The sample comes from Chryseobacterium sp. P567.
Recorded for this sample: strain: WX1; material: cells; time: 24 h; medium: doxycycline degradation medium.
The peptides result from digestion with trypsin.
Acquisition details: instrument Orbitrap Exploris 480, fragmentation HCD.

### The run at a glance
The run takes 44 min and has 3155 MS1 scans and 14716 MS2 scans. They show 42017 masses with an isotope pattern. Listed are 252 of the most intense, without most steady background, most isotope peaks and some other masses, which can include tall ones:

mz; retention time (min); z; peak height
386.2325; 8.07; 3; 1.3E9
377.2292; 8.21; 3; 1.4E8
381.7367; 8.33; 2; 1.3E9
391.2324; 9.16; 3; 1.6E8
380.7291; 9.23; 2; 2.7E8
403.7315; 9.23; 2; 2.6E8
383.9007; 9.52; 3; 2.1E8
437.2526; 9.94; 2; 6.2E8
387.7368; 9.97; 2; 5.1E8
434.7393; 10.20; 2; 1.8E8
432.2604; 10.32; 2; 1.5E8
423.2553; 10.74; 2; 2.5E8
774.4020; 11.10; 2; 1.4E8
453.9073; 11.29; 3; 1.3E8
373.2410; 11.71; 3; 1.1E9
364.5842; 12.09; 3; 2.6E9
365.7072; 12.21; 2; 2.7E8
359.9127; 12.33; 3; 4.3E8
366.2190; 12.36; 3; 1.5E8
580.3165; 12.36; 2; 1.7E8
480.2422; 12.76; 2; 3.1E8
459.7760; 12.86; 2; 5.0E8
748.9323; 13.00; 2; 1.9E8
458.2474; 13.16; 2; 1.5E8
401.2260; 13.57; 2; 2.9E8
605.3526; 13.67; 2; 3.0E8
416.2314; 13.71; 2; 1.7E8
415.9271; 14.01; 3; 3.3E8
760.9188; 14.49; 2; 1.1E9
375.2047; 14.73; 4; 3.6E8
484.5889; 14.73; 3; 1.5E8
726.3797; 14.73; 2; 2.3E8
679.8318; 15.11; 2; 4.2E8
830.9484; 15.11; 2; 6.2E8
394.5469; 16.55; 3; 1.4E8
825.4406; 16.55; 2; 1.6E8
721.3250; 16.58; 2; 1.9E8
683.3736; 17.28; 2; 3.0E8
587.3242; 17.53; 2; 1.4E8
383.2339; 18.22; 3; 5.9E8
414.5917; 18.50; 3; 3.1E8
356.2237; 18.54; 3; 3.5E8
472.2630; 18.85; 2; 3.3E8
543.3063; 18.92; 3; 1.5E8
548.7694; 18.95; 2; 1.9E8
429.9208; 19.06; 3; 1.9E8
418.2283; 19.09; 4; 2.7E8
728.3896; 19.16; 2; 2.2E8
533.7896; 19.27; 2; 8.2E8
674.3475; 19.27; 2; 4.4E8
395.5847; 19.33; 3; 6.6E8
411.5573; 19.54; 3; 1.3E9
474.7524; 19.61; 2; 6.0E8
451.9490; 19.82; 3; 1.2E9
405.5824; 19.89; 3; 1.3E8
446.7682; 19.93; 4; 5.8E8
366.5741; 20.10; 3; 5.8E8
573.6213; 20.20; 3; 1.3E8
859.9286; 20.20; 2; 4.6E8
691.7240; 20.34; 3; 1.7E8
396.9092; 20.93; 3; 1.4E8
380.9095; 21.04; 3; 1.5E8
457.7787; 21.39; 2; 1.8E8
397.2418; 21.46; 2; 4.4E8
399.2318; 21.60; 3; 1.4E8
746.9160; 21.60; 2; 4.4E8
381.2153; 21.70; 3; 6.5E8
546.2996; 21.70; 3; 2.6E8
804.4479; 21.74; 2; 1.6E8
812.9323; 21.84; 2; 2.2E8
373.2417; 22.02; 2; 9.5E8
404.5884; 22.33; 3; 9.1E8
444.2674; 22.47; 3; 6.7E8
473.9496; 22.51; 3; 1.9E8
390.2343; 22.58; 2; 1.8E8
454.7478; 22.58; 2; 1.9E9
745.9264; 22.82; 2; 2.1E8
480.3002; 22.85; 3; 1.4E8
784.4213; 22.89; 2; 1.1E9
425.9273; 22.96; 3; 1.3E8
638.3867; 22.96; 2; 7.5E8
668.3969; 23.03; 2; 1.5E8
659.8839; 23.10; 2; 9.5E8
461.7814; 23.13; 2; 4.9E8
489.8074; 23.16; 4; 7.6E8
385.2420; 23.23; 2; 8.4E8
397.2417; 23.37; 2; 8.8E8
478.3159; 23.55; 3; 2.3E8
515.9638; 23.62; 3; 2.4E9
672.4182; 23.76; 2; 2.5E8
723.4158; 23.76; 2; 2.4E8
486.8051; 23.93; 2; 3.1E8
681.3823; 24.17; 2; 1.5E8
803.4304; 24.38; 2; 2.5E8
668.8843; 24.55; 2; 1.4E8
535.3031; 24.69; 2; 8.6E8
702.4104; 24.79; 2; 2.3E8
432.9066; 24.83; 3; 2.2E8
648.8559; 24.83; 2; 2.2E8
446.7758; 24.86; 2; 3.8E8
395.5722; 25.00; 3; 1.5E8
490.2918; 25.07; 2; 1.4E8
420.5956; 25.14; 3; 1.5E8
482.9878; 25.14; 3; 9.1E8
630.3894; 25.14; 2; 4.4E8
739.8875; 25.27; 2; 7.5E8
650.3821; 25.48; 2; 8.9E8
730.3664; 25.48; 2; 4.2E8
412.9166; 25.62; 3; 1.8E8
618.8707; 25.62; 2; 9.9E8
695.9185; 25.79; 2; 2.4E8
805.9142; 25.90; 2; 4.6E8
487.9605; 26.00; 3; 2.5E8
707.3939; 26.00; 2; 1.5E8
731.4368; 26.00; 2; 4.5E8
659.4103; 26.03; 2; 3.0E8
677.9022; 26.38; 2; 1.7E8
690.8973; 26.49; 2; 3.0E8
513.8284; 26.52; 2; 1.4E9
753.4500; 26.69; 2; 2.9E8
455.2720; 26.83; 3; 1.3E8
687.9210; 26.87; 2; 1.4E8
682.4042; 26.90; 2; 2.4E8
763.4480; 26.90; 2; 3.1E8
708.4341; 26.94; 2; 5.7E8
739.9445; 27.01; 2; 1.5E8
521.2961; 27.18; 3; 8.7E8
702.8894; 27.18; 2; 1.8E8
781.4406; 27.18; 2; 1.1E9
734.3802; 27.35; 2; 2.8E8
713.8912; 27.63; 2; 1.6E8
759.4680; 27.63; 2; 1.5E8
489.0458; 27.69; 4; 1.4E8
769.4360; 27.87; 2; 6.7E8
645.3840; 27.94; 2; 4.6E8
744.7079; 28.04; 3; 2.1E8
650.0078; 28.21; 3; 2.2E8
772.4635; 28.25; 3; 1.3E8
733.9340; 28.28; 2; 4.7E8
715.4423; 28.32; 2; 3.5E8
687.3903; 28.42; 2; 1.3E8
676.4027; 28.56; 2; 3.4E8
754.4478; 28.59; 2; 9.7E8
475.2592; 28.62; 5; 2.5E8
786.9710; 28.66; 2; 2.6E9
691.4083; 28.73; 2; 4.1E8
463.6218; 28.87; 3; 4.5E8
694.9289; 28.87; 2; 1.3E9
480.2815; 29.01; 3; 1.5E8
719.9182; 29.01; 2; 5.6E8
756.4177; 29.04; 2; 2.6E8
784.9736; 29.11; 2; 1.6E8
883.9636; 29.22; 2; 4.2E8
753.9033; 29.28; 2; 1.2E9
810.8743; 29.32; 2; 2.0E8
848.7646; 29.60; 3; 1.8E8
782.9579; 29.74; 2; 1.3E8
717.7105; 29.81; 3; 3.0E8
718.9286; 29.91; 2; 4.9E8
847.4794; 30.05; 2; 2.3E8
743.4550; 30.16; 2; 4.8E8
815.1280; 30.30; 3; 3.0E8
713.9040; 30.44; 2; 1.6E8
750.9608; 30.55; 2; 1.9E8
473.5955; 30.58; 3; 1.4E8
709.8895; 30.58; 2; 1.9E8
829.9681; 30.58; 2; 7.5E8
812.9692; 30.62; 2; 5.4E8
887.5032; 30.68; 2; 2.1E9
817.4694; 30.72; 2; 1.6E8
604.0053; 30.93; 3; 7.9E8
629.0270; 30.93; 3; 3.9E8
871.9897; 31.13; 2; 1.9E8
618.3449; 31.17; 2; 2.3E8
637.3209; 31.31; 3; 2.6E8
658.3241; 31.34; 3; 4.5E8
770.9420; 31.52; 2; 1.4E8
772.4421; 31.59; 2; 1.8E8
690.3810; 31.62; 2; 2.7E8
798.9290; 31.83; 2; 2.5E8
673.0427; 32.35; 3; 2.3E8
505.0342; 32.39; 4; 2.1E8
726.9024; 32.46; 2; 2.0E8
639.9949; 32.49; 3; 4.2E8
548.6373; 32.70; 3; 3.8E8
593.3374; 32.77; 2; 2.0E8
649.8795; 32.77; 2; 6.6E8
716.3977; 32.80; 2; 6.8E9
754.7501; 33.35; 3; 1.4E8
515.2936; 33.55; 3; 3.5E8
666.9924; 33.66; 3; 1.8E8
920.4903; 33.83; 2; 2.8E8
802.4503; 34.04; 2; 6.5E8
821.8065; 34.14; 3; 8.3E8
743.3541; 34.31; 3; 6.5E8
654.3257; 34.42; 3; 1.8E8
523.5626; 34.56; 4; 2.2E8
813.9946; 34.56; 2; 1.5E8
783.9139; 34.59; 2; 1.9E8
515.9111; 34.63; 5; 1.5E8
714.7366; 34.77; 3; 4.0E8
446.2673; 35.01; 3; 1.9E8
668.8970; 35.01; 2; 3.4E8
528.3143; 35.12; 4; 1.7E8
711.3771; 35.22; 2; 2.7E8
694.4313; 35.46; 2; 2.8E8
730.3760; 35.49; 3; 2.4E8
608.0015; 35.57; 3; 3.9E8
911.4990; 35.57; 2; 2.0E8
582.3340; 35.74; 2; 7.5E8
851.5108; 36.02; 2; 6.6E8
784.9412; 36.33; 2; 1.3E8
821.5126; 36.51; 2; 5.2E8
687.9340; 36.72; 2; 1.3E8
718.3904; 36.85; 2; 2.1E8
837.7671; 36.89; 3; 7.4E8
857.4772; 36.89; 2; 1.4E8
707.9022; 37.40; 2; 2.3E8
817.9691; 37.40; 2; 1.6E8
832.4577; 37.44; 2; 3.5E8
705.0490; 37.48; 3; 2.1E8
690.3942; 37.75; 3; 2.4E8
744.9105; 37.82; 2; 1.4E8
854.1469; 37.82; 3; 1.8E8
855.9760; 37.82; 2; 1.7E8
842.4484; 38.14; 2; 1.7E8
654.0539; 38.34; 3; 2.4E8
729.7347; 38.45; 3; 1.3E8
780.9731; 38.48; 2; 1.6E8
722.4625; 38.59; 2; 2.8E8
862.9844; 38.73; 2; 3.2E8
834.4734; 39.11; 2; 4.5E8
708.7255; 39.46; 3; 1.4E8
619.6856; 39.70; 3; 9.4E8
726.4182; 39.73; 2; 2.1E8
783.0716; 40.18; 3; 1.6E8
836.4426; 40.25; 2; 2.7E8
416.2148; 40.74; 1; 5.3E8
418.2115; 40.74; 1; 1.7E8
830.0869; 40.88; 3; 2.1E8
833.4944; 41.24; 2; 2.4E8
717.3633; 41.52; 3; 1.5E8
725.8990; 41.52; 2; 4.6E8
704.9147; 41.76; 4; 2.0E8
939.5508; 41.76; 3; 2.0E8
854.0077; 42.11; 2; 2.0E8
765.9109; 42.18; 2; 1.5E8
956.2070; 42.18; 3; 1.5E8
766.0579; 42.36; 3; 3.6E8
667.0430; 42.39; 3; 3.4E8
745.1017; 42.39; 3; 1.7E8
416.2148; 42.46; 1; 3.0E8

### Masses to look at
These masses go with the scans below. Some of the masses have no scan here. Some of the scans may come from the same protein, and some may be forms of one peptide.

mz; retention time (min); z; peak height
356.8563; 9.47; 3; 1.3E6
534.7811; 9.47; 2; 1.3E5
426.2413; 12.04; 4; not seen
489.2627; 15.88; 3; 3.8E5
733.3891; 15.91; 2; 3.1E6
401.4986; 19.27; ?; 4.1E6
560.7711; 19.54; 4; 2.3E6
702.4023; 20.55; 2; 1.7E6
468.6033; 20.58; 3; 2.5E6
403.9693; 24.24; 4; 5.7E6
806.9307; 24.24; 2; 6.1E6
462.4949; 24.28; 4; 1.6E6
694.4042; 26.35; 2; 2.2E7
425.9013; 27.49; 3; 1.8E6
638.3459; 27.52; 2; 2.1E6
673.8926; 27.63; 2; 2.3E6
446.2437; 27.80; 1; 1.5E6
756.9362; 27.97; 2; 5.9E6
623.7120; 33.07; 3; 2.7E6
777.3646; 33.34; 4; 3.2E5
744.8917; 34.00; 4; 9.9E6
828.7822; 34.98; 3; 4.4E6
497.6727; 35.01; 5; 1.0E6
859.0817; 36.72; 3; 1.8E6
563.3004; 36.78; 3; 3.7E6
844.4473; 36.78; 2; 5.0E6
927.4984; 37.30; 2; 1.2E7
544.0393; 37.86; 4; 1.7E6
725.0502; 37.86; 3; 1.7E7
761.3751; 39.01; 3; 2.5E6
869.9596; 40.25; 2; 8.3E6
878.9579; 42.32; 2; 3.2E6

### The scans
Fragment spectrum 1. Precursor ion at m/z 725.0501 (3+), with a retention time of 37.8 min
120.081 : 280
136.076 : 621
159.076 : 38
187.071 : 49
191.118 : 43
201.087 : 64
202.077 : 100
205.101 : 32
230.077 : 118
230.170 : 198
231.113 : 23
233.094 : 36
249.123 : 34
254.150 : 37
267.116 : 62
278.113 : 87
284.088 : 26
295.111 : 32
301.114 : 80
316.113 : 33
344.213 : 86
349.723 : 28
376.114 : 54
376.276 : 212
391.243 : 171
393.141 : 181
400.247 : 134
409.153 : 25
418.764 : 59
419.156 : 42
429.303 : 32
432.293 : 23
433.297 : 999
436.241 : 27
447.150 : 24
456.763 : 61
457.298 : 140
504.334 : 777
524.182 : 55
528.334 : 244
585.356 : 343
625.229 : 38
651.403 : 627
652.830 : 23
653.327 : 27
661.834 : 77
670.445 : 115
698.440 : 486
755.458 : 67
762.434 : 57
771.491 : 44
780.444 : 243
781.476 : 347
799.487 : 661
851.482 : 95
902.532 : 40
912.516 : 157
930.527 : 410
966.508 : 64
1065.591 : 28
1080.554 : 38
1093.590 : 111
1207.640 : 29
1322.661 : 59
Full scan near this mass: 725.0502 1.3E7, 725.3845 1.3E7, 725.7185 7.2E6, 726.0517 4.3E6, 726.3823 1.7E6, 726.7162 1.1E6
Peak assignments:
376.276: y1
433.297: y2
504.334: y3
651.403: y4
780.444: y5
851.482: y6
966.508: y7
1080.554: y8
344.213: b1
457.298: b2
528.334: b3
585.356: b4
698.440: b5
799.487: b6
930.527: b7
1093.590: b8
1207.640: b9
1322.661: b10
762.434: y5-H2O
781.476: b6-H2O
912.516: b7-H2O
429.303: a2
670.445: a5
771.491: a6
902.532: a7
1065.591: a8
159.076: internal DA-CO
187.071: internal DA
201.087: internal AE
205.101: internal TM-CO
230.077: internal ND
233.094: internal TM
267.116: internal MY-CO
278.113: internal YN
295.111: internal MY
301.114: internal NDA
316.113: internal DAE
393.141: internal YND
409.153: internal MYN
524.182: internal MYND
120.081: Imm-F
136.076: Imm-Y
230.170: intact tag
Ranked matches:
1) (tmt)-NLAGLTMYNDAEFAGK(tmt): 99%

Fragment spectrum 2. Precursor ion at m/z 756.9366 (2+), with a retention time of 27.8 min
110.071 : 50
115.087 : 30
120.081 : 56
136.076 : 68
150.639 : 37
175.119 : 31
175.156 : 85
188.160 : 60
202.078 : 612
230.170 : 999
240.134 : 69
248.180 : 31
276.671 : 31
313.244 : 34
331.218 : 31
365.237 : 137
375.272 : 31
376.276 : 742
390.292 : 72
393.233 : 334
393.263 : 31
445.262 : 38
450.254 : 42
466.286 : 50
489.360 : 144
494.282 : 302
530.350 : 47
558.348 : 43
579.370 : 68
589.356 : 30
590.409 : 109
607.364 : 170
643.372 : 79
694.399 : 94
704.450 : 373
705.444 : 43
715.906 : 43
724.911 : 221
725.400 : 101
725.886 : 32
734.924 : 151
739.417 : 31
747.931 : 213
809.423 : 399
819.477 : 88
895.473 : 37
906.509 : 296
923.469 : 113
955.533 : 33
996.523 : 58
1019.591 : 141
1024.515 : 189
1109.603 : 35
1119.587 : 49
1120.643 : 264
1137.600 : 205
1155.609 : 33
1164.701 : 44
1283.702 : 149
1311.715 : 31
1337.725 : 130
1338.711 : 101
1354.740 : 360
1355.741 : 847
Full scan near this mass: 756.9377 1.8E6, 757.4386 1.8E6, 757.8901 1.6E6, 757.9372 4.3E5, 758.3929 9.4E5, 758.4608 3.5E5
Peak assignments:
376.276: y1
489.360: y2
590.409: y3
704.450: y4
819.477: y5
906.509: y6
1019.591: y7
1120.643: y8
393.233: b1
494.282: b2
607.364: b3
694.399: b4
809.423: b5
923.469: b6
1024.515: b7
1137.600: b8
589.356: b3-H2O
1119.587: b8-H2O
365.237: a1
466.286: a2
579.370: a3
895.473: a6
996.523: a7
1109.603: a8
747.931: p-H2O(2+)
136.076: Imm-Y
230.170: intact tag
Ranked matches:
1) (tmt)-YTLSDNTIK(tmt): 99%

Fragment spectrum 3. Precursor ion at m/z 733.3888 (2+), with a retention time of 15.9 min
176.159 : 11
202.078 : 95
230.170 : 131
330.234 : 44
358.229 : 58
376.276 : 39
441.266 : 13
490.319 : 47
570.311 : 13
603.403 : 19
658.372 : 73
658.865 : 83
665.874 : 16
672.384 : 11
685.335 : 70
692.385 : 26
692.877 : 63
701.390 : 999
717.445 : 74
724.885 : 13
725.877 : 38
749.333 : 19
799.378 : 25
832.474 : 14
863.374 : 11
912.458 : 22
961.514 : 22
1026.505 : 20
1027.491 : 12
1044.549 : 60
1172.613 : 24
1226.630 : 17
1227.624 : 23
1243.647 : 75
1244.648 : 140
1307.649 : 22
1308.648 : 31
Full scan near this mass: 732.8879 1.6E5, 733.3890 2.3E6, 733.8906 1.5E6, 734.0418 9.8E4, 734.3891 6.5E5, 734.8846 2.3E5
Peak assignments:
376.276: y1
490.319: y2
603.403: y3
717.445: y4
832.474: y5
961.514: y6
358.229: b1
749.333: b4
863.374: b5
1044.549: y7-CH4SO
441.266: b2-CH4SO
570.311: b3-CH4SO
685.335: b4-CH4SO
799.378: b5-CH4SO
912.458: b6-CH4SO
1026.505: b7-CH4SO
330.234: a1
701.390: p-CH4SO(2+)
230.170: intact tag
Ranked matches:
1) (tmt)-QM(ox)EDNINK(tmt): 90%

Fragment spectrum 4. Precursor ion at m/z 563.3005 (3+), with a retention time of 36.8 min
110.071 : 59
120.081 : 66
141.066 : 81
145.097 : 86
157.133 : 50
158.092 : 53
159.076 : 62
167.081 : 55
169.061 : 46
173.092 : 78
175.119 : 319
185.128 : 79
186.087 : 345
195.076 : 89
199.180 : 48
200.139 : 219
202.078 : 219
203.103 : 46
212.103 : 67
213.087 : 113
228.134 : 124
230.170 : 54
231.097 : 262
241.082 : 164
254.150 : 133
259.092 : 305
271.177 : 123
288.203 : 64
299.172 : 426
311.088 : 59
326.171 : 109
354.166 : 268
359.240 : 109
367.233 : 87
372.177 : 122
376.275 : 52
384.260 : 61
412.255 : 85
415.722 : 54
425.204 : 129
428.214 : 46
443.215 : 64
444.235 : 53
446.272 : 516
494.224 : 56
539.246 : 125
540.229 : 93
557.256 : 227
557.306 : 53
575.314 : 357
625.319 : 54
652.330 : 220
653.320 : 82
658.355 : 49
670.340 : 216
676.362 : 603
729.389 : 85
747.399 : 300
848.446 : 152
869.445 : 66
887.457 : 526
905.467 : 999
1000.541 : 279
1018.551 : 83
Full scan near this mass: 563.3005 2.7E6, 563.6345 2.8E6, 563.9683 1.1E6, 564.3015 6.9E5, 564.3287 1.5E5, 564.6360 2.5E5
Peak assignments:
175.119: y1
288.203: y2
359.240: y3
446.272: y4
575.314: y5
676.362: y6
747.399: y7
848.446: y8
905.467: y9
1018.551: y10
259.092: b2
372.177: b3
443.215: b4
557.256: b5
670.340: b6
158.092: y1-NH3
271.177: y2-NH3
658.355: y6-H2O
729.389: y7-H2O
415.722: y8-H2O(2+)
887.457: y9-H2O
444.235: y9-H2O(2+)
1000.541: y10-H2O
241.082: b2-H2O
354.166: b3-H2O
425.204: b4-H2O
539.246: b5-H2O
540.229: b5-NH3
652.330: b6-H2O
653.320: b6-NH3
231.097: a2
141.066: internal GT-H2O
145.097: internal TA-CO
157.133: internal IA-CO
159.076: internal GT
173.092: internal TA
185.128: internal IA
186.087: internal AN
200.139: internal NI-CO
228.134: internal NI
299.172: internal IAN
412.255: internal IANI
428.214: internal EIAN
Ranked matches:
1) EEIANIIGTATESAIR: 99%

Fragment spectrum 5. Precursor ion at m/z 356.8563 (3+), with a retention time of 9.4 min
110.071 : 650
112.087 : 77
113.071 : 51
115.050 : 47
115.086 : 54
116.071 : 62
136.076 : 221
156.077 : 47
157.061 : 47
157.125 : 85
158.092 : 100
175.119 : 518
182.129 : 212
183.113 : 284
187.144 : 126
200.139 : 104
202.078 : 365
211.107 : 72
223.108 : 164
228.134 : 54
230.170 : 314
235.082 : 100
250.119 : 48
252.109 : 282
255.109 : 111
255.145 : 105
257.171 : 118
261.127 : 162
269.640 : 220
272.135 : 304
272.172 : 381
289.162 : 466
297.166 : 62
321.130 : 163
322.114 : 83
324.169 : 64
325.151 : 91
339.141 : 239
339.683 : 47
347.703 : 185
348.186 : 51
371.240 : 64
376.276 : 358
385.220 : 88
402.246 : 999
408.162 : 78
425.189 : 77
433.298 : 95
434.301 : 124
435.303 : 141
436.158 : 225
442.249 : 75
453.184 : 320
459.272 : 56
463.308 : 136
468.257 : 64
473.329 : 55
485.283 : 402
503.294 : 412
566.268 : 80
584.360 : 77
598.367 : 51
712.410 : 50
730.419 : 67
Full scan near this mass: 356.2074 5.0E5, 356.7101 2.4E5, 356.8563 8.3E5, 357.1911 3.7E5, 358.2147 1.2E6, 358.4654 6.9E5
Peak assignments:
175.119: y1
289.162: y2
402.246: y3
503.294: y4
730.419: y6
339.141: b3
453.184: b4
566.268: b5
158.092: y1-NH3
272.135: y2-NH3
385.220: y3-NH3
485.283: y4-H2O
598.367: y5-H2O
712.410: y6-H2O
321.130: b3-H2O
322.114: b3-NH3
436.158: b4-NH3
425.189: a4
200.139: internal NL-CO
228.134: internal NL
252.109: internal NH
110.071: Imm-H
112.087: Imm-R-NH3
Ranked matches:
1) SNHNLTLNR: 99%

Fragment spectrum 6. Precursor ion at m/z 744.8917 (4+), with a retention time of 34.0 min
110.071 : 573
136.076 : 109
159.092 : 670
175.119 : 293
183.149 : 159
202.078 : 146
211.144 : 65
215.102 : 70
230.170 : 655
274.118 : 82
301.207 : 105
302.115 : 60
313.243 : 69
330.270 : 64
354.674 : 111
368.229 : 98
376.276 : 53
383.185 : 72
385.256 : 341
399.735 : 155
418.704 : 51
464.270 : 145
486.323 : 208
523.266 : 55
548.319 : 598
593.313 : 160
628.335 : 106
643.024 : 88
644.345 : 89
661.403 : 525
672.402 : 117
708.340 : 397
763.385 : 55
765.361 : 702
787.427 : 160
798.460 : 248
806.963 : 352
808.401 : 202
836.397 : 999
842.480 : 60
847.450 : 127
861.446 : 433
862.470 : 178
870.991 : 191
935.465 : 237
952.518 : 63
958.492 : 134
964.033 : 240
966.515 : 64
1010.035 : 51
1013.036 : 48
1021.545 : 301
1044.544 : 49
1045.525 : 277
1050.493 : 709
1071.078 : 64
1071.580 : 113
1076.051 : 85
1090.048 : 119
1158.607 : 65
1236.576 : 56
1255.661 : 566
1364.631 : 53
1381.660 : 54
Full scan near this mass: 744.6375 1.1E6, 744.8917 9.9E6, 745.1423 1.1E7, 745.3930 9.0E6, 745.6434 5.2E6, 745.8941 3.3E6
Peak assignments:
175.119: y1
385.256: y3
548.319: y4
661.403: y5
798.460: y6
399.735: y6(2+)
958.492: y7
1045.525: y8
523.266: y8(2+)
1158.607: y9
1255.661: y10
628.335: y10(2+)
806.963: y11(2+)
870.991: y12(2+)
964.033: y13(2+)
643.024: y13(3+)
1021.545: y14(2+)
1071.078: y15(2+)
301.207: b1
464.270: b2
593.313: b3
708.340: b4
765.361: b5
836.397: b6
935.465: b7
1050.493: b8
1236.576: b9
1364.631: b10
861.446: b11(2+)
966.515: b13(2+)
1010.035: b14(2+)
1090.048: b15(2+)
368.229: y3-NH3
1013.036: y14-NH3(2+)
808.401: a6
183.149: internal PI-CO
211.144: internal PI
215.102: internal VD
274.118: internal DW-CO
302.115: internal DW
486.323: internal QK(tmt)
672.402: internal WQK(tmt)
787.427: internal DWQK(tmt)
110.071: Imm-H
136.076: Imm-Y
159.092: Imm-W
230.170: intact tag
1071.580: y15(2+) 13C
Ranked matches:
1) (tmt)-AYEDGAVDWQK(tmt)PISC(cam)HLYPIR: 99%

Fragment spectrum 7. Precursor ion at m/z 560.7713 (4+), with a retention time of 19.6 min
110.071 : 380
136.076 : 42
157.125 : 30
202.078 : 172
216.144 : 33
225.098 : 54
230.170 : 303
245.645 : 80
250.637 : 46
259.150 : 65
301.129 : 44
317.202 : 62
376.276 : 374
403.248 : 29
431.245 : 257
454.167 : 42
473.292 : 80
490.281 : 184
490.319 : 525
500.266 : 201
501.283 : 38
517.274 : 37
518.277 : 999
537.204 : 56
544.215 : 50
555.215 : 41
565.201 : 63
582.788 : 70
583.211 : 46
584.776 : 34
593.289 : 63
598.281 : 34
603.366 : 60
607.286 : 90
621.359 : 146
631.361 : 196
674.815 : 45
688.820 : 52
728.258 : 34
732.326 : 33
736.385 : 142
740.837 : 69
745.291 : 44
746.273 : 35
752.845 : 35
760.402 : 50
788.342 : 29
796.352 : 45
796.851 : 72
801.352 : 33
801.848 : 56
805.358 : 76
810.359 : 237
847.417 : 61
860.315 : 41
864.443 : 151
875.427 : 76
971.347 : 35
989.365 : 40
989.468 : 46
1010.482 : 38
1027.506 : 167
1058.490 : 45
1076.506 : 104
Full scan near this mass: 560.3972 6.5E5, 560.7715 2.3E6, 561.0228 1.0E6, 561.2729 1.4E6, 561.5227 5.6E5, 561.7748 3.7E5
Peak assignments:
376.276: y1
490.319: y2
621.359: y3
736.385: y4
864.443: y5
1027.506: y6
582.788: y7(2+)
740.837: y10(2+)
805.358: y11(2+)
431.245: b2
518.277: b3
631.361: b4
760.402: b5
875.427: b6
989.468: b7
1076.506: b8
607.286: b9(2+)
688.820: b10(2+)
752.845: b11(2+)
810.359: b12(2+)
473.292: y2-NH3
847.417: y5-NH3
1010.482: y6-NH3
674.815: y9-NH3(2+)
732.326: y10-NH3(2+)
796.352: y11-H2O(2+)
796.851: y11-NH3(2+)
500.266: b3-H2O
1058.490: b8-H2O
598.281: b9-H2O(2+)
801.352: b12-H2O(2+)
801.848: b12-NH3(2+)
403.248: a2
490.281: a3
603.366: a4
225.098: internal SH
301.129: internal HY
454.167: internal DNSH
544.215: internal HYQD
110.071: Imm-H
136.076: Imm-Y
230.170: intact tag
Ranked matches:
1) (tmt)-NSSLEDNSHYQDMNK(tmt): 98%

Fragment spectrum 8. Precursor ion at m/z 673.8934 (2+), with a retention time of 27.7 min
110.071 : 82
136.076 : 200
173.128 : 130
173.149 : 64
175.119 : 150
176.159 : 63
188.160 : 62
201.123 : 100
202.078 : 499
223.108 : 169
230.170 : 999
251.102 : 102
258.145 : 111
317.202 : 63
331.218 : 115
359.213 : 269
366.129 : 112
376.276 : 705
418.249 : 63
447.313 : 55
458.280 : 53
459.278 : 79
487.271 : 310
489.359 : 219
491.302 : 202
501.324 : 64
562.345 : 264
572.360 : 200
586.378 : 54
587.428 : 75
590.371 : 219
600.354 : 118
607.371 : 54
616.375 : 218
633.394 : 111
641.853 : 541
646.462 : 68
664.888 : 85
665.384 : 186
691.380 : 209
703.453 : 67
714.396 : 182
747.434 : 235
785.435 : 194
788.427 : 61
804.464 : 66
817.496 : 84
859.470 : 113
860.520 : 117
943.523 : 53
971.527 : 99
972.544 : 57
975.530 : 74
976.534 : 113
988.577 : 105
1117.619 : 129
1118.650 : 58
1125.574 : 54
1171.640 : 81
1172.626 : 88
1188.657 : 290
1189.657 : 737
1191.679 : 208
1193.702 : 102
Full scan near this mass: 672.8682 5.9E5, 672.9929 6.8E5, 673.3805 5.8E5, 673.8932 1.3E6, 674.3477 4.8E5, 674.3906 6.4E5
Peak assignments:
376.276: y1
633.394: y3
747.434: y4
860.520: y5
988.577: y6
359.213: b1
487.271: b2
600.354: b3
714.396: b4
785.435: b5
331.218: a1
459.278: a2
572.360: a3
664.888: p-H2O(2+)
665.384: p-NH3(2+)
230.170: intact tag
Ranked matches:
1) (tmt)-EQINAWK(tmt): 99%

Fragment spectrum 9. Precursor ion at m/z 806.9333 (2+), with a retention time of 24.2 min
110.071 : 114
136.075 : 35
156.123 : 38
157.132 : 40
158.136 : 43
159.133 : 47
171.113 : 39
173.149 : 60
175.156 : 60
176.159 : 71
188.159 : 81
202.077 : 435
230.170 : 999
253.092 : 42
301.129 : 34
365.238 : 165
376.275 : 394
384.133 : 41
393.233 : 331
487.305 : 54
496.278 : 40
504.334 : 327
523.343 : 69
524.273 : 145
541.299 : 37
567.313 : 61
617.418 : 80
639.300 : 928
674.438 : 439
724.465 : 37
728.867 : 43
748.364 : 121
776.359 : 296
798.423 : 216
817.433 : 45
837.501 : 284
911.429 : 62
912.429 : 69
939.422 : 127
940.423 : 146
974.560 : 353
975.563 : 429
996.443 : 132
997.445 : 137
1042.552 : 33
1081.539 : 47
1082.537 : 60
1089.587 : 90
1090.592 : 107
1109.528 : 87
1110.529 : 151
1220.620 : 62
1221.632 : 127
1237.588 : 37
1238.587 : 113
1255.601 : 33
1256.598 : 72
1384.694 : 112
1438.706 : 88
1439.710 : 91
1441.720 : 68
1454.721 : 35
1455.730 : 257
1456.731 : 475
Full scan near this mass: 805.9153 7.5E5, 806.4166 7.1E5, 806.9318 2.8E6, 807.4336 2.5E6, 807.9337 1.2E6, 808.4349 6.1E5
Peak assignments:
376.275: y1
504.334: y2
617.418: y3
674.438: y4
837.501: y5
974.560: y6
1089.587: y7
1220.620: y8
393.233: b1
524.273: b2
639.300: b3
776.359: b4
939.422: b5
996.443: b6
1109.528: b7
1237.588: b8
487.305: y2-NH3
365.238: a1
496.278: a2
748.364: a4
911.429: a5
1081.539: a7
798.423: p-NH3(2+)
171.113: internal GI
253.092: internal DH
301.129: internal HY
384.133: internal MDH
110.071: Imm-H
136.075: Imm-Y
230.170: intact tag
912.429: a5 13C
940.423: b5 13C
975.563: y6 13C
997.445: b6 13C
1082.537: a7 13C
1090.592: y7 13C
Ranked matches:
1) (tmt)-YMDHYGIQK(tmt): 99%

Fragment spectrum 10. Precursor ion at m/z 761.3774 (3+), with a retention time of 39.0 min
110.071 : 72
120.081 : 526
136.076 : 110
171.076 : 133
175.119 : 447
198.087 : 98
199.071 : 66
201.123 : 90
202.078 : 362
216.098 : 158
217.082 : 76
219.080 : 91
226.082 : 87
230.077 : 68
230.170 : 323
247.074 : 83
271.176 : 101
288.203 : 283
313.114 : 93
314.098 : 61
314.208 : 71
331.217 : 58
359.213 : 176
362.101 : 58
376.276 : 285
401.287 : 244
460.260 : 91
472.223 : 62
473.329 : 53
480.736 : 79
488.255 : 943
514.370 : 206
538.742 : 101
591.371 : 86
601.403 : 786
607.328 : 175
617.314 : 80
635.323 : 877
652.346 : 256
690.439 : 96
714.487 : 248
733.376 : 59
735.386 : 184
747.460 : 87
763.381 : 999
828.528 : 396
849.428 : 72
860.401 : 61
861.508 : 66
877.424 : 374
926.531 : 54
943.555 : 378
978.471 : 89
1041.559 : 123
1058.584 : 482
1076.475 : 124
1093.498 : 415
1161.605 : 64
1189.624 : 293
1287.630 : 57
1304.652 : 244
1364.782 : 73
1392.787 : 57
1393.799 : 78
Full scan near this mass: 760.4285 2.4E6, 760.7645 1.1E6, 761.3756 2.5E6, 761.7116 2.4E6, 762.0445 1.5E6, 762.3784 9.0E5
Peak assignments:
175.119: y1
288.203: y2
401.287: y3
514.370: y4
601.403: y5
714.487: y6
828.528: y7
943.555: y8
1058.584: y9
1189.624: y10
1304.652: y11
359.213: b1
488.255: b2
635.323: b3
763.381: b4
877.424: b5
978.471: b6
1093.498: b7
271.176: y2-NH3
926.531: y8-NH3
1041.559: y9-NH3
1287.630: y11-NH3
617.314: b3-H2O
860.401: b5-NH3
1076.475: b7-NH3
331.217: a1
460.260: a2
607.328: a3
735.386: a4
849.428: a5
198.087: internal NT-H2O
199.071: internal TD-H2O
201.123: internal LS
216.098: internal NT
217.082: internal TD
219.080: internal DM-CO
230.077: internal DN
247.074: internal DM
314.208: internal LSL
362.101: internal DMD
120.081: Imm-F
230.170: intact tag
Ranked matches:
1) (tmt)-EEFQNTDMDDNLSLIIR: 99%

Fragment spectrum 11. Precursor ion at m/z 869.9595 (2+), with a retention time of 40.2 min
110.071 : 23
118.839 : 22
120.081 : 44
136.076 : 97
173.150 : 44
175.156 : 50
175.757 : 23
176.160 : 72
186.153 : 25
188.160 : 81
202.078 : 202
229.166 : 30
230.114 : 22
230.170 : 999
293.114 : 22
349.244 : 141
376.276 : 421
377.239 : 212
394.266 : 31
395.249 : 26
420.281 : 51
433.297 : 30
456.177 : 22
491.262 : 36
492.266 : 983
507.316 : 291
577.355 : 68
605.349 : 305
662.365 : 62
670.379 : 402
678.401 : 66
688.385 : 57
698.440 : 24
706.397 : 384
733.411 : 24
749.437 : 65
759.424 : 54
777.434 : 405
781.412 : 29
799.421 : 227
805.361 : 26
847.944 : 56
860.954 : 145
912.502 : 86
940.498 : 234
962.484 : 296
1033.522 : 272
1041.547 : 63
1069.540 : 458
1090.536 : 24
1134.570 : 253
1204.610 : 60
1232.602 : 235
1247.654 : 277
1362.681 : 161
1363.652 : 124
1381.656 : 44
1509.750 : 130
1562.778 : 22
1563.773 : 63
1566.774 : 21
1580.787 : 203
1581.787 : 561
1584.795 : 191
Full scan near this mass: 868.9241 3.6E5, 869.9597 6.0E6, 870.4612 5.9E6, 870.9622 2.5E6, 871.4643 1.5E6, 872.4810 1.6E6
Peak assignments:
376.276: y1
507.316: y2
670.379: y3
799.421: y4
962.484: y5
1033.522: y6
1134.570: y7
1247.654: y8
1362.681: y9
377.239: b1
492.266: b2
605.349: b3
706.397: b4
777.434: b5
940.498: b6
1069.540: b7
1232.602: b8
1363.652: b9
781.412: y4-H2O
688.385: b4-H2O
759.424: b5-H2O
349.244: a1
577.355: a3
678.401: a4
749.437: a5
912.502: a6
1041.547: a7
1204.610: a8
860.954: p-H2O(2+)
293.114: internal YE
456.177: internal YEY
120.081: Imm-F
136.076: Imm-Y
230.170: intact tag
Ranked matches:
1) (tmt)-FDLTAYEYMK(tmt): 99%

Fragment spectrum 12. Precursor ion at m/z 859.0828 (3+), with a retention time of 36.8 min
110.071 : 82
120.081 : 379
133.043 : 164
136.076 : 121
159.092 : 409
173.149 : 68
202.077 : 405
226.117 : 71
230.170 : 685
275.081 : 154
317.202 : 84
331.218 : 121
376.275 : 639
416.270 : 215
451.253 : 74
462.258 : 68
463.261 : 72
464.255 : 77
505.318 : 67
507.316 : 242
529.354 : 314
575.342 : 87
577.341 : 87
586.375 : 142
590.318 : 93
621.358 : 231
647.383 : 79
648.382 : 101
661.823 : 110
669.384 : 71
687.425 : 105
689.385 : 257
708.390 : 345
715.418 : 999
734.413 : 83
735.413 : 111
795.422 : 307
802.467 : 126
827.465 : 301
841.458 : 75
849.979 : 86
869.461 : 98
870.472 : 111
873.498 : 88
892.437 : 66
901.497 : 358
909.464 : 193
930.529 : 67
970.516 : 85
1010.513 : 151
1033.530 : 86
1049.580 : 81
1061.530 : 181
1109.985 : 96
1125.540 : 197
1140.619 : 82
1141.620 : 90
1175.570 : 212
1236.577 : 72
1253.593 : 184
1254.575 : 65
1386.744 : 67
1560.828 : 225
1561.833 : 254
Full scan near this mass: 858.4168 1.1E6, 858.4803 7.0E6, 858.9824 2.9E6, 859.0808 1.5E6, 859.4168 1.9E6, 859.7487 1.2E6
Peak assignments:
376.275: y1
507.316: y2
621.358: y3
708.390: y4
795.422: y5
909.464: y6
1010.513: y7
1125.540: y8
1253.593: y10
317.202: b1
416.270: b2
529.354: b3
586.375: b4
715.418: b5
901.497: b6
1061.530: b7
1175.570: b8
892.437: y6-NH3
1236.577: y10-NH3
687.425: a5
873.498: a6
1033.530: a7
275.081: internal C(cam)N
120.081: Imm-F
133.043: Imm-C(cam)
159.092: Imm-W
230.170: intact tag
Ranked matches:
1) (tmt)-SVIGEWC(cam)NFGADTNSSNMK(tmt): 99%

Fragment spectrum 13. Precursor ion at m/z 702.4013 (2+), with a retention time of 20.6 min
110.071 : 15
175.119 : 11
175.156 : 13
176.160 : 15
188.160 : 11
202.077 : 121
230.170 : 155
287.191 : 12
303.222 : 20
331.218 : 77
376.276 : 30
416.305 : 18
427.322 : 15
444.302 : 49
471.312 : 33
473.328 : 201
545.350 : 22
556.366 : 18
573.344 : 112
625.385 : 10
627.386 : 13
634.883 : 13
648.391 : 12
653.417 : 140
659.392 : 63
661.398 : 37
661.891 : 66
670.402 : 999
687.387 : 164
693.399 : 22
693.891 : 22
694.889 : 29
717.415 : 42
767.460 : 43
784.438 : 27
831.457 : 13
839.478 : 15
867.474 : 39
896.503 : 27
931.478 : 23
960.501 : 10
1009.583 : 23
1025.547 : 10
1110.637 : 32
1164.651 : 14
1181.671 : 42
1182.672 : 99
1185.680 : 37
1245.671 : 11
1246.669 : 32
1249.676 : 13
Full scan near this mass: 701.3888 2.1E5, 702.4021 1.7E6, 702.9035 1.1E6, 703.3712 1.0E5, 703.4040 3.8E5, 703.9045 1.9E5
Peak assignments:
376.276: y1
473.328: y2
717.415: y4
831.457: y5
960.501: y6
331.218: b1
444.302: b2
573.344: b3
687.387: b4
784.438: b5
931.478: b6
556.366: y3-CH4SO
653.417: y4-CH4SO
767.460: y5-CH4SO
896.503: y6-CH4SO
1009.583: y7-CH4SO
867.474: b6-CH4SO
303.222: a1
416.305: a2
545.350: a3
659.392: a4
670.402: p-CH4SO(2+)
693.399: p-H2O(2+)
693.891: p-NH3(2+)
230.170: intact tag
Ranked matches:
1) (tmt)-TLENPM(ox)PK(tmt): 99%

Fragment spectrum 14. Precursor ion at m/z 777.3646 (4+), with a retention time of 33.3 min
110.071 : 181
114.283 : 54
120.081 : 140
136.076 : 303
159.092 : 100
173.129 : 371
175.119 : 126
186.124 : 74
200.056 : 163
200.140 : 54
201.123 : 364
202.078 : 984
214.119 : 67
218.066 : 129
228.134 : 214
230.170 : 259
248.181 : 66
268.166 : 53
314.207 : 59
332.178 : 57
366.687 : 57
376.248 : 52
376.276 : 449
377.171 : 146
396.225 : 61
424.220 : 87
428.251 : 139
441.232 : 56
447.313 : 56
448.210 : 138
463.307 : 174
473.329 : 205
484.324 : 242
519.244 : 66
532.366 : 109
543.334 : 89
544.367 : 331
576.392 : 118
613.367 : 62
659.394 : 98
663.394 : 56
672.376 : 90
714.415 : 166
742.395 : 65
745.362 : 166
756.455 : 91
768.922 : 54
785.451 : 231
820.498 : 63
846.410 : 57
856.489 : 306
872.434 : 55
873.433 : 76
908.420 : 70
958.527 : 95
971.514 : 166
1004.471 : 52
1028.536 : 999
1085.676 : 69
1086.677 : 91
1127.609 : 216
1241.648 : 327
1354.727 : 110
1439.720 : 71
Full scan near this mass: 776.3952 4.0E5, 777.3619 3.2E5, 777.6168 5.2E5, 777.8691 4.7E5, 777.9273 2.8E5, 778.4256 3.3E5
Peak assignments:
175.119: y1
745.362: y6
846.410: y7
543.334: b3
672.376: b4
110.071: Imm-H
136.076: Imm-Y
159.092: Imm-W
230.170: intact tag
Ranked matches:
1) (tmt)-ALEEQGTWTTDPHDGMYVTPMVENR: 60%

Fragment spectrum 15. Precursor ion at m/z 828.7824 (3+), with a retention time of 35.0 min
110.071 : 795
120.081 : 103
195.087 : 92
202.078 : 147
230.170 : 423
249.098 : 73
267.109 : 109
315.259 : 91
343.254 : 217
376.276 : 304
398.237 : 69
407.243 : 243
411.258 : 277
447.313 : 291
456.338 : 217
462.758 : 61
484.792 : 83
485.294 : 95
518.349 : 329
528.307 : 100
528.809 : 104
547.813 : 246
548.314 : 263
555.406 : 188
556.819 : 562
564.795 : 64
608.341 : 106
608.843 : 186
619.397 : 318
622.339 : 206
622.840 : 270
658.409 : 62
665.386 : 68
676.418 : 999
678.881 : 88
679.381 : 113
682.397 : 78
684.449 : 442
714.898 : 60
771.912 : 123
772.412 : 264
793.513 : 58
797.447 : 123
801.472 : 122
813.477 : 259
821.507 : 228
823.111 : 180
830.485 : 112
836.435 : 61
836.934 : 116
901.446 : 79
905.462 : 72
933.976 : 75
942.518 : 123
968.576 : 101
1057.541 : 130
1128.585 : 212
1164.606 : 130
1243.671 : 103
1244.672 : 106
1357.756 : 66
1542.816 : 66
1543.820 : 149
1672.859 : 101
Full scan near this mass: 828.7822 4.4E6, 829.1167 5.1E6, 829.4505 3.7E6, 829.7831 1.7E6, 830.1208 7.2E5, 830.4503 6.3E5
Peak assignments:
376.276: y1
447.313: y2
518.349: y3
619.397: y4
676.418: y5
813.477: y6
407.243: y6(2+)
942.518: y7
1057.541: y8
1128.585: y9
564.795: y9(2+)
343.254: b1
456.338: b2
555.406: b3
684.449: b4
821.507: b5
411.258: b5(2+)
968.576: b6
484.792: b6(2+)
528.307: b7(2+)
556.819: b8(2+)
1243.671: b9
622.339: b9(2+)
678.881: b10(2+)
1542.816: b12
771.912: b12(2+)
836.435: b13(2+)
658.409: y5-H2O
398.237: y6-H2O(2+)
462.758: y7-H2O(2+)
547.813: b8-H2O(2+)
315.259: a1
793.513: a5
823.111: p-NH3(3+)
195.087: internal HG
249.098: internal EH-H2O
267.109: internal EH
110.071: Imm-H
120.081: Imm-F
230.170: intact tag
485.294: b6(2+) 13C
528.809: b7(2+) 13C
548.314: b8-H2O(2+) 13C
622.840: b9(2+) 13C
679.381: b10(2+) 13C
836.934: b13(2+) 13C
1244.672: b9 13C
Ranked matches:
1) (tmt)-LLVEHFSGMIADEHGTAAK(tmt): 99%

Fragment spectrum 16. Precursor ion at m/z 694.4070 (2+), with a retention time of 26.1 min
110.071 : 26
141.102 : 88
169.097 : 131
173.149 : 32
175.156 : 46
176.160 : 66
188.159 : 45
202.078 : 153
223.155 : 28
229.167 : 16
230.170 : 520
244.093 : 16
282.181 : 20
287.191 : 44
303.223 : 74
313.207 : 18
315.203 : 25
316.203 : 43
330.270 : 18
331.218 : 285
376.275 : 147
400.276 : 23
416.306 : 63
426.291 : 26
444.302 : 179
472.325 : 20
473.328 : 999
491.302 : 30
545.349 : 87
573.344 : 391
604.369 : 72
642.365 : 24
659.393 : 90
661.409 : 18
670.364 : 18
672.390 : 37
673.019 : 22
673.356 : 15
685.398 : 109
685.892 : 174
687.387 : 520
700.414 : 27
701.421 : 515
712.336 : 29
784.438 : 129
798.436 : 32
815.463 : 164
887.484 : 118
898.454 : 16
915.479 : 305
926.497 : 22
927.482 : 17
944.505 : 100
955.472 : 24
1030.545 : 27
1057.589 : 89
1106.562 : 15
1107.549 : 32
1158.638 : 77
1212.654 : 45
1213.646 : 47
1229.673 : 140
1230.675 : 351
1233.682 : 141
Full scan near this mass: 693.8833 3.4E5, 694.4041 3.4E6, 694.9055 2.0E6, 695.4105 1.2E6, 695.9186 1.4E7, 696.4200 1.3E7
Compared with scan 13, the neutral mass is about 15.99 Da lighter. The peaks in common include scan 13's b1, b2, b3, b4, b5, y1 and y2. Shifted by that mass: that scan's b6 to 915.479, y4 to 701.421, y5 to 815.463, y6 to 944.505.
Peak assignments:
376.275: y1
473.328: y2
604.369: y3
701.421: y4
815.463: y5
944.505: y6
1057.589: y7
331.218: b1
444.302: b2
573.344: b3
687.387: b4
784.438: b5
915.479: b6
798.436: y5-NH3
926.497: y6-H2O
927.482: y6-NH3
426.291: b2-H2O
670.364: b4-NH3
898.454: b6-NH3
303.223: a1
416.306: a2
545.349: a3
659.393: a4
887.484: a6
685.398: p-H2O(2+)
685.892: p-NH3(2+)
244.093: internal EN
230.170: intact tag
Ranked matches:
1) (tmt)-TLENPMPK(tmt): 99%

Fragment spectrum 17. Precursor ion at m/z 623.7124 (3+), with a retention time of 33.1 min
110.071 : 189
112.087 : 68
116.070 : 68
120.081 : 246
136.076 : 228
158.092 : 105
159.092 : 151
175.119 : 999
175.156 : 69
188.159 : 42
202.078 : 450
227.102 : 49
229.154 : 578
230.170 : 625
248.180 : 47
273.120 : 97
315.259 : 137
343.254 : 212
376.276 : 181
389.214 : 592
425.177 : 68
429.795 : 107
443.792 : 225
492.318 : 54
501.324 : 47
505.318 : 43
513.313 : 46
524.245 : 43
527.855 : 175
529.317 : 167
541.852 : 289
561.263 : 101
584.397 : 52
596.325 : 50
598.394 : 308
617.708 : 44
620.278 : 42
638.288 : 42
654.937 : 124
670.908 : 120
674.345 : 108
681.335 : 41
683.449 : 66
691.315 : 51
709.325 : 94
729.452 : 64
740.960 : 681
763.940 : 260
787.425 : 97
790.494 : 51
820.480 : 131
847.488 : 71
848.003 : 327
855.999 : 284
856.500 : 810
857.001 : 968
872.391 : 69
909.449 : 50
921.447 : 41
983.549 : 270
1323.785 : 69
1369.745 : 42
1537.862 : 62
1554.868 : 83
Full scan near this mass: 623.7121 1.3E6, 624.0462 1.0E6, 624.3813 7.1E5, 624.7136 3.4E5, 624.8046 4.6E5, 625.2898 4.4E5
Peak assignments: -
Ranked matches: no confident match

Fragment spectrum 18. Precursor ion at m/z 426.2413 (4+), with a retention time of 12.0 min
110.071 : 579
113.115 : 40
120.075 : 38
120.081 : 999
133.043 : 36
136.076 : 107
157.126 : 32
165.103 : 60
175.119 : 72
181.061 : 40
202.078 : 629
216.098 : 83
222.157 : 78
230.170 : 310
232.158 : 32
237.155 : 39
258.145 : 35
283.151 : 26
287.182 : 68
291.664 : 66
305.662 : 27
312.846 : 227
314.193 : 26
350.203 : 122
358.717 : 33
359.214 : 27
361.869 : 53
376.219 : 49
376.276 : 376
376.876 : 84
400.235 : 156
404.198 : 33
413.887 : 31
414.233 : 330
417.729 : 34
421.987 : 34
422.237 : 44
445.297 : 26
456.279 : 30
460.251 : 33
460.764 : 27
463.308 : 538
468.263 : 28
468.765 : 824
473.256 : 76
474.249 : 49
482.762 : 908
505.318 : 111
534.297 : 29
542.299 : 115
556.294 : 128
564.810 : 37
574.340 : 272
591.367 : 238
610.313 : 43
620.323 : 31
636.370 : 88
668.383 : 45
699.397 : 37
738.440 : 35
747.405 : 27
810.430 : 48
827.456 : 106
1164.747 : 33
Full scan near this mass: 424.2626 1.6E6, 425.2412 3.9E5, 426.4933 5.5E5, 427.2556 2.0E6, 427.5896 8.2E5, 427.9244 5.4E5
Peak assignments:
376.276: y1
463.308: y2
232.158: y2(2+)
591.367: y3
738.440: y4
237.155: b2(2+)
699.397: b4
350.203: b4(2+)
827.456: b5
414.233: b5(2+)
482.762: b6(2+)
556.294: b7(2+)
620.323: b8(2+)
413.887: b8(3+)
445.297: y2-H2O
574.340: y3-NH3
287.182: y3-H2O(2+)
456.279: b2-NH3
810.430: b5-NH3
474.249: b6-NH3(2+)
421.987: p-NH3(4+)
216.098: internal QS
110.071: Imm-H
120.081: Imm-F
230.170: intact tag
422.237: p-NH3(4+) 13C
Ranked matches:
1) (tmt)-SRPEQHFQSK(tmt): 99%

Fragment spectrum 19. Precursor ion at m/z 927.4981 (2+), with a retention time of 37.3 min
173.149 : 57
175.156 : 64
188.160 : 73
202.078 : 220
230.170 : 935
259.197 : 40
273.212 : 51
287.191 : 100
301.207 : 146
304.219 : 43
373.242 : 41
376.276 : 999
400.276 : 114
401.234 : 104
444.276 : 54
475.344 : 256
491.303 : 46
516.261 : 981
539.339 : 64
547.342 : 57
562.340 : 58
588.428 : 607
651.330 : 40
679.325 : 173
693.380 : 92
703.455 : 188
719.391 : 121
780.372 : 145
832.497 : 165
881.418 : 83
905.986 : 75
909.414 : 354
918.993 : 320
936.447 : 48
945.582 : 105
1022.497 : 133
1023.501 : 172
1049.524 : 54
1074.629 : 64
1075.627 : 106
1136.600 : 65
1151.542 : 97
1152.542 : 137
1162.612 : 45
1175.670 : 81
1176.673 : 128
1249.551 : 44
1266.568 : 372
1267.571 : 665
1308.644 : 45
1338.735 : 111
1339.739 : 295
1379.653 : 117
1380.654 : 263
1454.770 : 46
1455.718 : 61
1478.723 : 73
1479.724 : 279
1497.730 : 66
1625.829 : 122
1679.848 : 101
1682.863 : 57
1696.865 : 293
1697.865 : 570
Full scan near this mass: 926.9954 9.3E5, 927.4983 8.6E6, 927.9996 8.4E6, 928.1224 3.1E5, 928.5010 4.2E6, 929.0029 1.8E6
Peak assignments:
376.276: y1
475.344: y2
588.428: y3
703.455: y4
832.497: y5
945.582: y6
1074.629: y7
1175.670: y8
1338.735: y9
287.191: b1
401.234: b2
516.261: b3
679.325: b4
780.372: b5
909.414: b6
1022.497: b7
1151.542: b8
1266.568: b9
1379.653: b10
1478.723: b11
1249.551: b9-NH3
259.197: a1
373.242: a2
651.330: a4
881.418: a6
918.993: p-NH3(2+)
230.170: intact tag
1023.501: b7 13C
1152.542: b8 13C
Ranked matches:
1) (tmt)-GNDYTEIEDLVK(tmt): 99%

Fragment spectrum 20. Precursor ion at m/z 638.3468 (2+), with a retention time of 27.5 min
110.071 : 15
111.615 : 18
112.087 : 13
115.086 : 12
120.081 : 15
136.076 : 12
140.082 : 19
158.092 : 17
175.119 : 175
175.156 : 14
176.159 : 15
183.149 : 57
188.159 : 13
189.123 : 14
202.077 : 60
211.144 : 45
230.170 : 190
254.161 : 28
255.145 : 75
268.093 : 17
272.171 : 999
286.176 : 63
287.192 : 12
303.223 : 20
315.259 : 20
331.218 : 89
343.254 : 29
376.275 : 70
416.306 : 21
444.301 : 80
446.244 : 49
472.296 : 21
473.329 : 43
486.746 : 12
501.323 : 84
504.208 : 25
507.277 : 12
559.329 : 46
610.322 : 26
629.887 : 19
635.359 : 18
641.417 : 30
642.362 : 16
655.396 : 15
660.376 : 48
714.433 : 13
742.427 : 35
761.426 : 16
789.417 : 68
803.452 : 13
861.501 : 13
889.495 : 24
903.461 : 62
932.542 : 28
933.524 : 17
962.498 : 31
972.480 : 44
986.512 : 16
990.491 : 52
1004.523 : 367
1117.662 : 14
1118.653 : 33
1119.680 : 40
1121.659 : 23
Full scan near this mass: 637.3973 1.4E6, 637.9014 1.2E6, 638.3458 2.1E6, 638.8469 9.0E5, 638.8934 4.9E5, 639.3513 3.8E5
Peak assignments:
175.119: y1
272.171: y2
331.218: b1
444.301: b2
501.323: b3
655.396: b5
742.427: b6
889.495: b7
1004.523: b8
158.092: y1-NH3
254.161: y2-H2O
255.145: y2-NH3
986.512: b8-H2O
303.223: a1
416.306: a2
473.329: a3
714.433: a6
861.501: a7
504.208: internal PGSFD
112.087: Imm-R-NH3
120.081: Imm-F
230.170: intact tag
Ranked matches:
1) (tmt)-TLGPGSFDPR: 99%

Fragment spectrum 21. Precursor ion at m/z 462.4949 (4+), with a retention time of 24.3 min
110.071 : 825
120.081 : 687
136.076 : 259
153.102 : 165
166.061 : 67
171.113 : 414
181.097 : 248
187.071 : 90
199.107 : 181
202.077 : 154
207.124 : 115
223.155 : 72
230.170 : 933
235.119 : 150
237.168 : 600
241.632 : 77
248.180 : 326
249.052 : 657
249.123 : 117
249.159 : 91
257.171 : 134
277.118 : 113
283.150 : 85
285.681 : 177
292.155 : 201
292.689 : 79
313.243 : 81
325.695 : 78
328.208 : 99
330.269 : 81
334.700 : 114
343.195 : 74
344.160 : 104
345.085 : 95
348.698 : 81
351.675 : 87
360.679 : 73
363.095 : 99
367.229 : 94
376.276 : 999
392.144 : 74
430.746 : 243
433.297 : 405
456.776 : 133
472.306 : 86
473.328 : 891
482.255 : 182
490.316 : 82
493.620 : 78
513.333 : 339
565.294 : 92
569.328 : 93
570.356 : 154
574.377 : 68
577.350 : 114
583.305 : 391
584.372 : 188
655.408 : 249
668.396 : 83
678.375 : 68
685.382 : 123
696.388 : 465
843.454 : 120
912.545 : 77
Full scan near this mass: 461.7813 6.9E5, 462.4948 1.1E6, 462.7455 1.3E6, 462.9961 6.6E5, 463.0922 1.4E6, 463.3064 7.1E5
Peak assignments:
376.276: y1
473.328: y2
237.168: y2(2+)
574.377: y3
367.229: b1
482.255: b2
241.632: b2(2+)
583.305: b3
292.155: b3(2+)
696.388: b4
348.698: b4(2+)
843.454: b5
565.294: b3-H2O
283.150: b3-H2O(2+)
678.375: b4-H2O
668.396: a4
171.113: internal TP-CO
181.097: internal TP-H2O
187.071: internal GE
199.107: internal TP
249.123: internal FE-CO
277.118: internal FE
392.144: internal FED
110.071: Imm-H
120.081: Imm-F
230.170: intact tag
Ranked matches:
1) (tmt)-HDTIFEDGETPK(tmt): 99%

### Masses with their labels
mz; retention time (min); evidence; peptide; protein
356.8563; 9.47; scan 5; SNHNLTLNR; Bacterial surface antigen (D15) domain-containing protein (A0A411DKC7)
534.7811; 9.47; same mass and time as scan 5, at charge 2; SNHNLTLNR; Bacterial surface antigen (D15) domain-containing protein (A0A411DKC7)
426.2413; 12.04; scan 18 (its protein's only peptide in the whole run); (tmt)-SRPEQHFQSK(tmt); YokE-like PH domain-containing protein (A0A411DQD7) (rests on one peptide)
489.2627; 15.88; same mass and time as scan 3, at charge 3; (tmt)-QM(ox)EDNINK(tmt); Probable ATP-binding protein YbiT (A0A4U8VNH4)
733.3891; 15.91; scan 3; (tmt)-QM(ox)EDNINK(tmt); Probable ATP-binding protein YbiT (A0A4U8VNH4)
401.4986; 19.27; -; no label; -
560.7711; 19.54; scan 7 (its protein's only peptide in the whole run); (tmt)-NSSLEDNSHYQDMNK(tmt); Phage holin family protein (A0ABM8KB62) (rests on one peptide)
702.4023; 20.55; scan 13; (tmt)-TLENPM(ox)PK(tmt); surE
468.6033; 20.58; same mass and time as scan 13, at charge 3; (tmt)-TLENPM(ox)PK(tmt); surE
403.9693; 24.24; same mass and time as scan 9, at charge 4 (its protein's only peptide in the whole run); (tmt)-YMDHYGIQK(tmt); Alpha/beta fold hydrolase (A0AAD0YVC8) (rests on one peptide)
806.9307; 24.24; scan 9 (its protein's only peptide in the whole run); (tmt)-YMDHYGIQK(tmt); Alpha/beta fold hydrolase (A0AAD0YVC8) (rests on one peptide)
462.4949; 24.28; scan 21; (tmt)-HDTIFEDGETPK(tmt); Crp/Fnr family transcriptional regulator (A0A1Z3W6A9)
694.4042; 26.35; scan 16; (tmt)-TLENPMPK(tmt); surE
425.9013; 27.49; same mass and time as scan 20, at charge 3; (tmt)-TLGPGSFDPR; Bacterial surface antigen (D15) domain-containing protein (A0A411DKC7)
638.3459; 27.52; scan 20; (tmt)-TLGPGSFDPR; Bacterial surface antigen (D15) domain-containing protein (A0A411DKC7)
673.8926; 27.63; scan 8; (tmt)-EQINAWK(tmt); Probable ATP-binding protein YbiT (A0A4U8VNH4)
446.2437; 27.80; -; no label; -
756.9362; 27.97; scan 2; (tmt)-YTLSDNTIK(tmt); gldG
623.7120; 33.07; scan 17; no label; -
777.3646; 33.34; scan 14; (tmt)-ALEEQGTWTTDPHDGMYVTPMVENR (uncertain); DUF3109 family protein (A0A411DJZ9), if the peptide is right
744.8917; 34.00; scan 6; (tmt)-AYEDGAVDWQK(tmt)PISC(cam)HLYPIR; DUF3109 family protein (A0A411DJZ9)
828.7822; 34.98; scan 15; (tmt)-LLVEHFSGMIADEHGTAAK(tmt); Sigma-54-dependent Fis family transcriptional regulator (A0A411DTI8)
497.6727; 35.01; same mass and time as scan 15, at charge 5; (tmt)-LLVEHFSGMIADEHGTAAK(tmt); Sigma-54-dependent Fis family transcriptional regulator (A0A411DTI8)
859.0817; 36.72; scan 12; (tmt)-SVIGEWC(cam)NFGADTNSSNMK(tmt); Glucose-1-phosphate thymidylyltransferase (A0A411DTS6)
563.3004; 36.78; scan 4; EEIANIIGTATESAIR; Crp/Fnr family transcriptional regulator (A0A1Z3W6A9)
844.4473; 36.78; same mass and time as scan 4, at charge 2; EEIANIIGTATESAIR; Crp/Fnr family transcriptional regulator (A0A1Z3W6A9)
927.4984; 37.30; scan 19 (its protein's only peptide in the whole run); (tmt)-GNDYTEIEDLVK(tmt); murD (rests on one peptide)
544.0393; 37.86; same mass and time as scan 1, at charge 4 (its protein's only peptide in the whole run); (tmt)-NLAGLTMYNDAEFAGK(tmt); DUF255 domain-containing protein (A0A411DIR9) (rests on one peptide)
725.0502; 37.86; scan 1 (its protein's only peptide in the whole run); (tmt)-NLAGLTMYNDAEFAGK(tmt); DUF255 domain-containing protein (A0A411DIR9) (rests on one peptide)
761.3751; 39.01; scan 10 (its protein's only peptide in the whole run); (tmt)-EEFQNTDMDDNLSLIIR; DUF4349 domain-containing protein (A0A411DM02) (rests on one peptide)
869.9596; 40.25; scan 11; (tmt)-FDLTAYEYMK(tmt); surE
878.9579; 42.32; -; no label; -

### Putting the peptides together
- Scans 3 and 8: 2 peptides of Probable ATP-binding protein YbiT (EG352_10890, A0A4U8VNH4, Chryseobacterium indologenes). These scans cover residues 90-96 and 272-279 of its 643 residues.
- Scans 4 and 21: 2 peptides of Crp/Fnr family transcriptional regulator (EG352_13675, A0A1Z3W6A9, Chryseobacterium indologenes). These scans cover residues 46-57 and 188-203 of its 237 residues.
- Scans 5 and 20: 2 peptides of Bacterial surface antigen (D15) domain-containing protein (EU348_06295, A0A411DKC7, Chryseobacterium indologenes). These scans cover residues 320-328 and 640-649 of its 775 residues.
- Scans 11, 13 and 16: 2 peptides of 5'-nucleotidase SurE (surE, A0A411DS38, Chryseobacterium indologenes). These scans cover residues 154-161 and 238-247 of its 262 residues.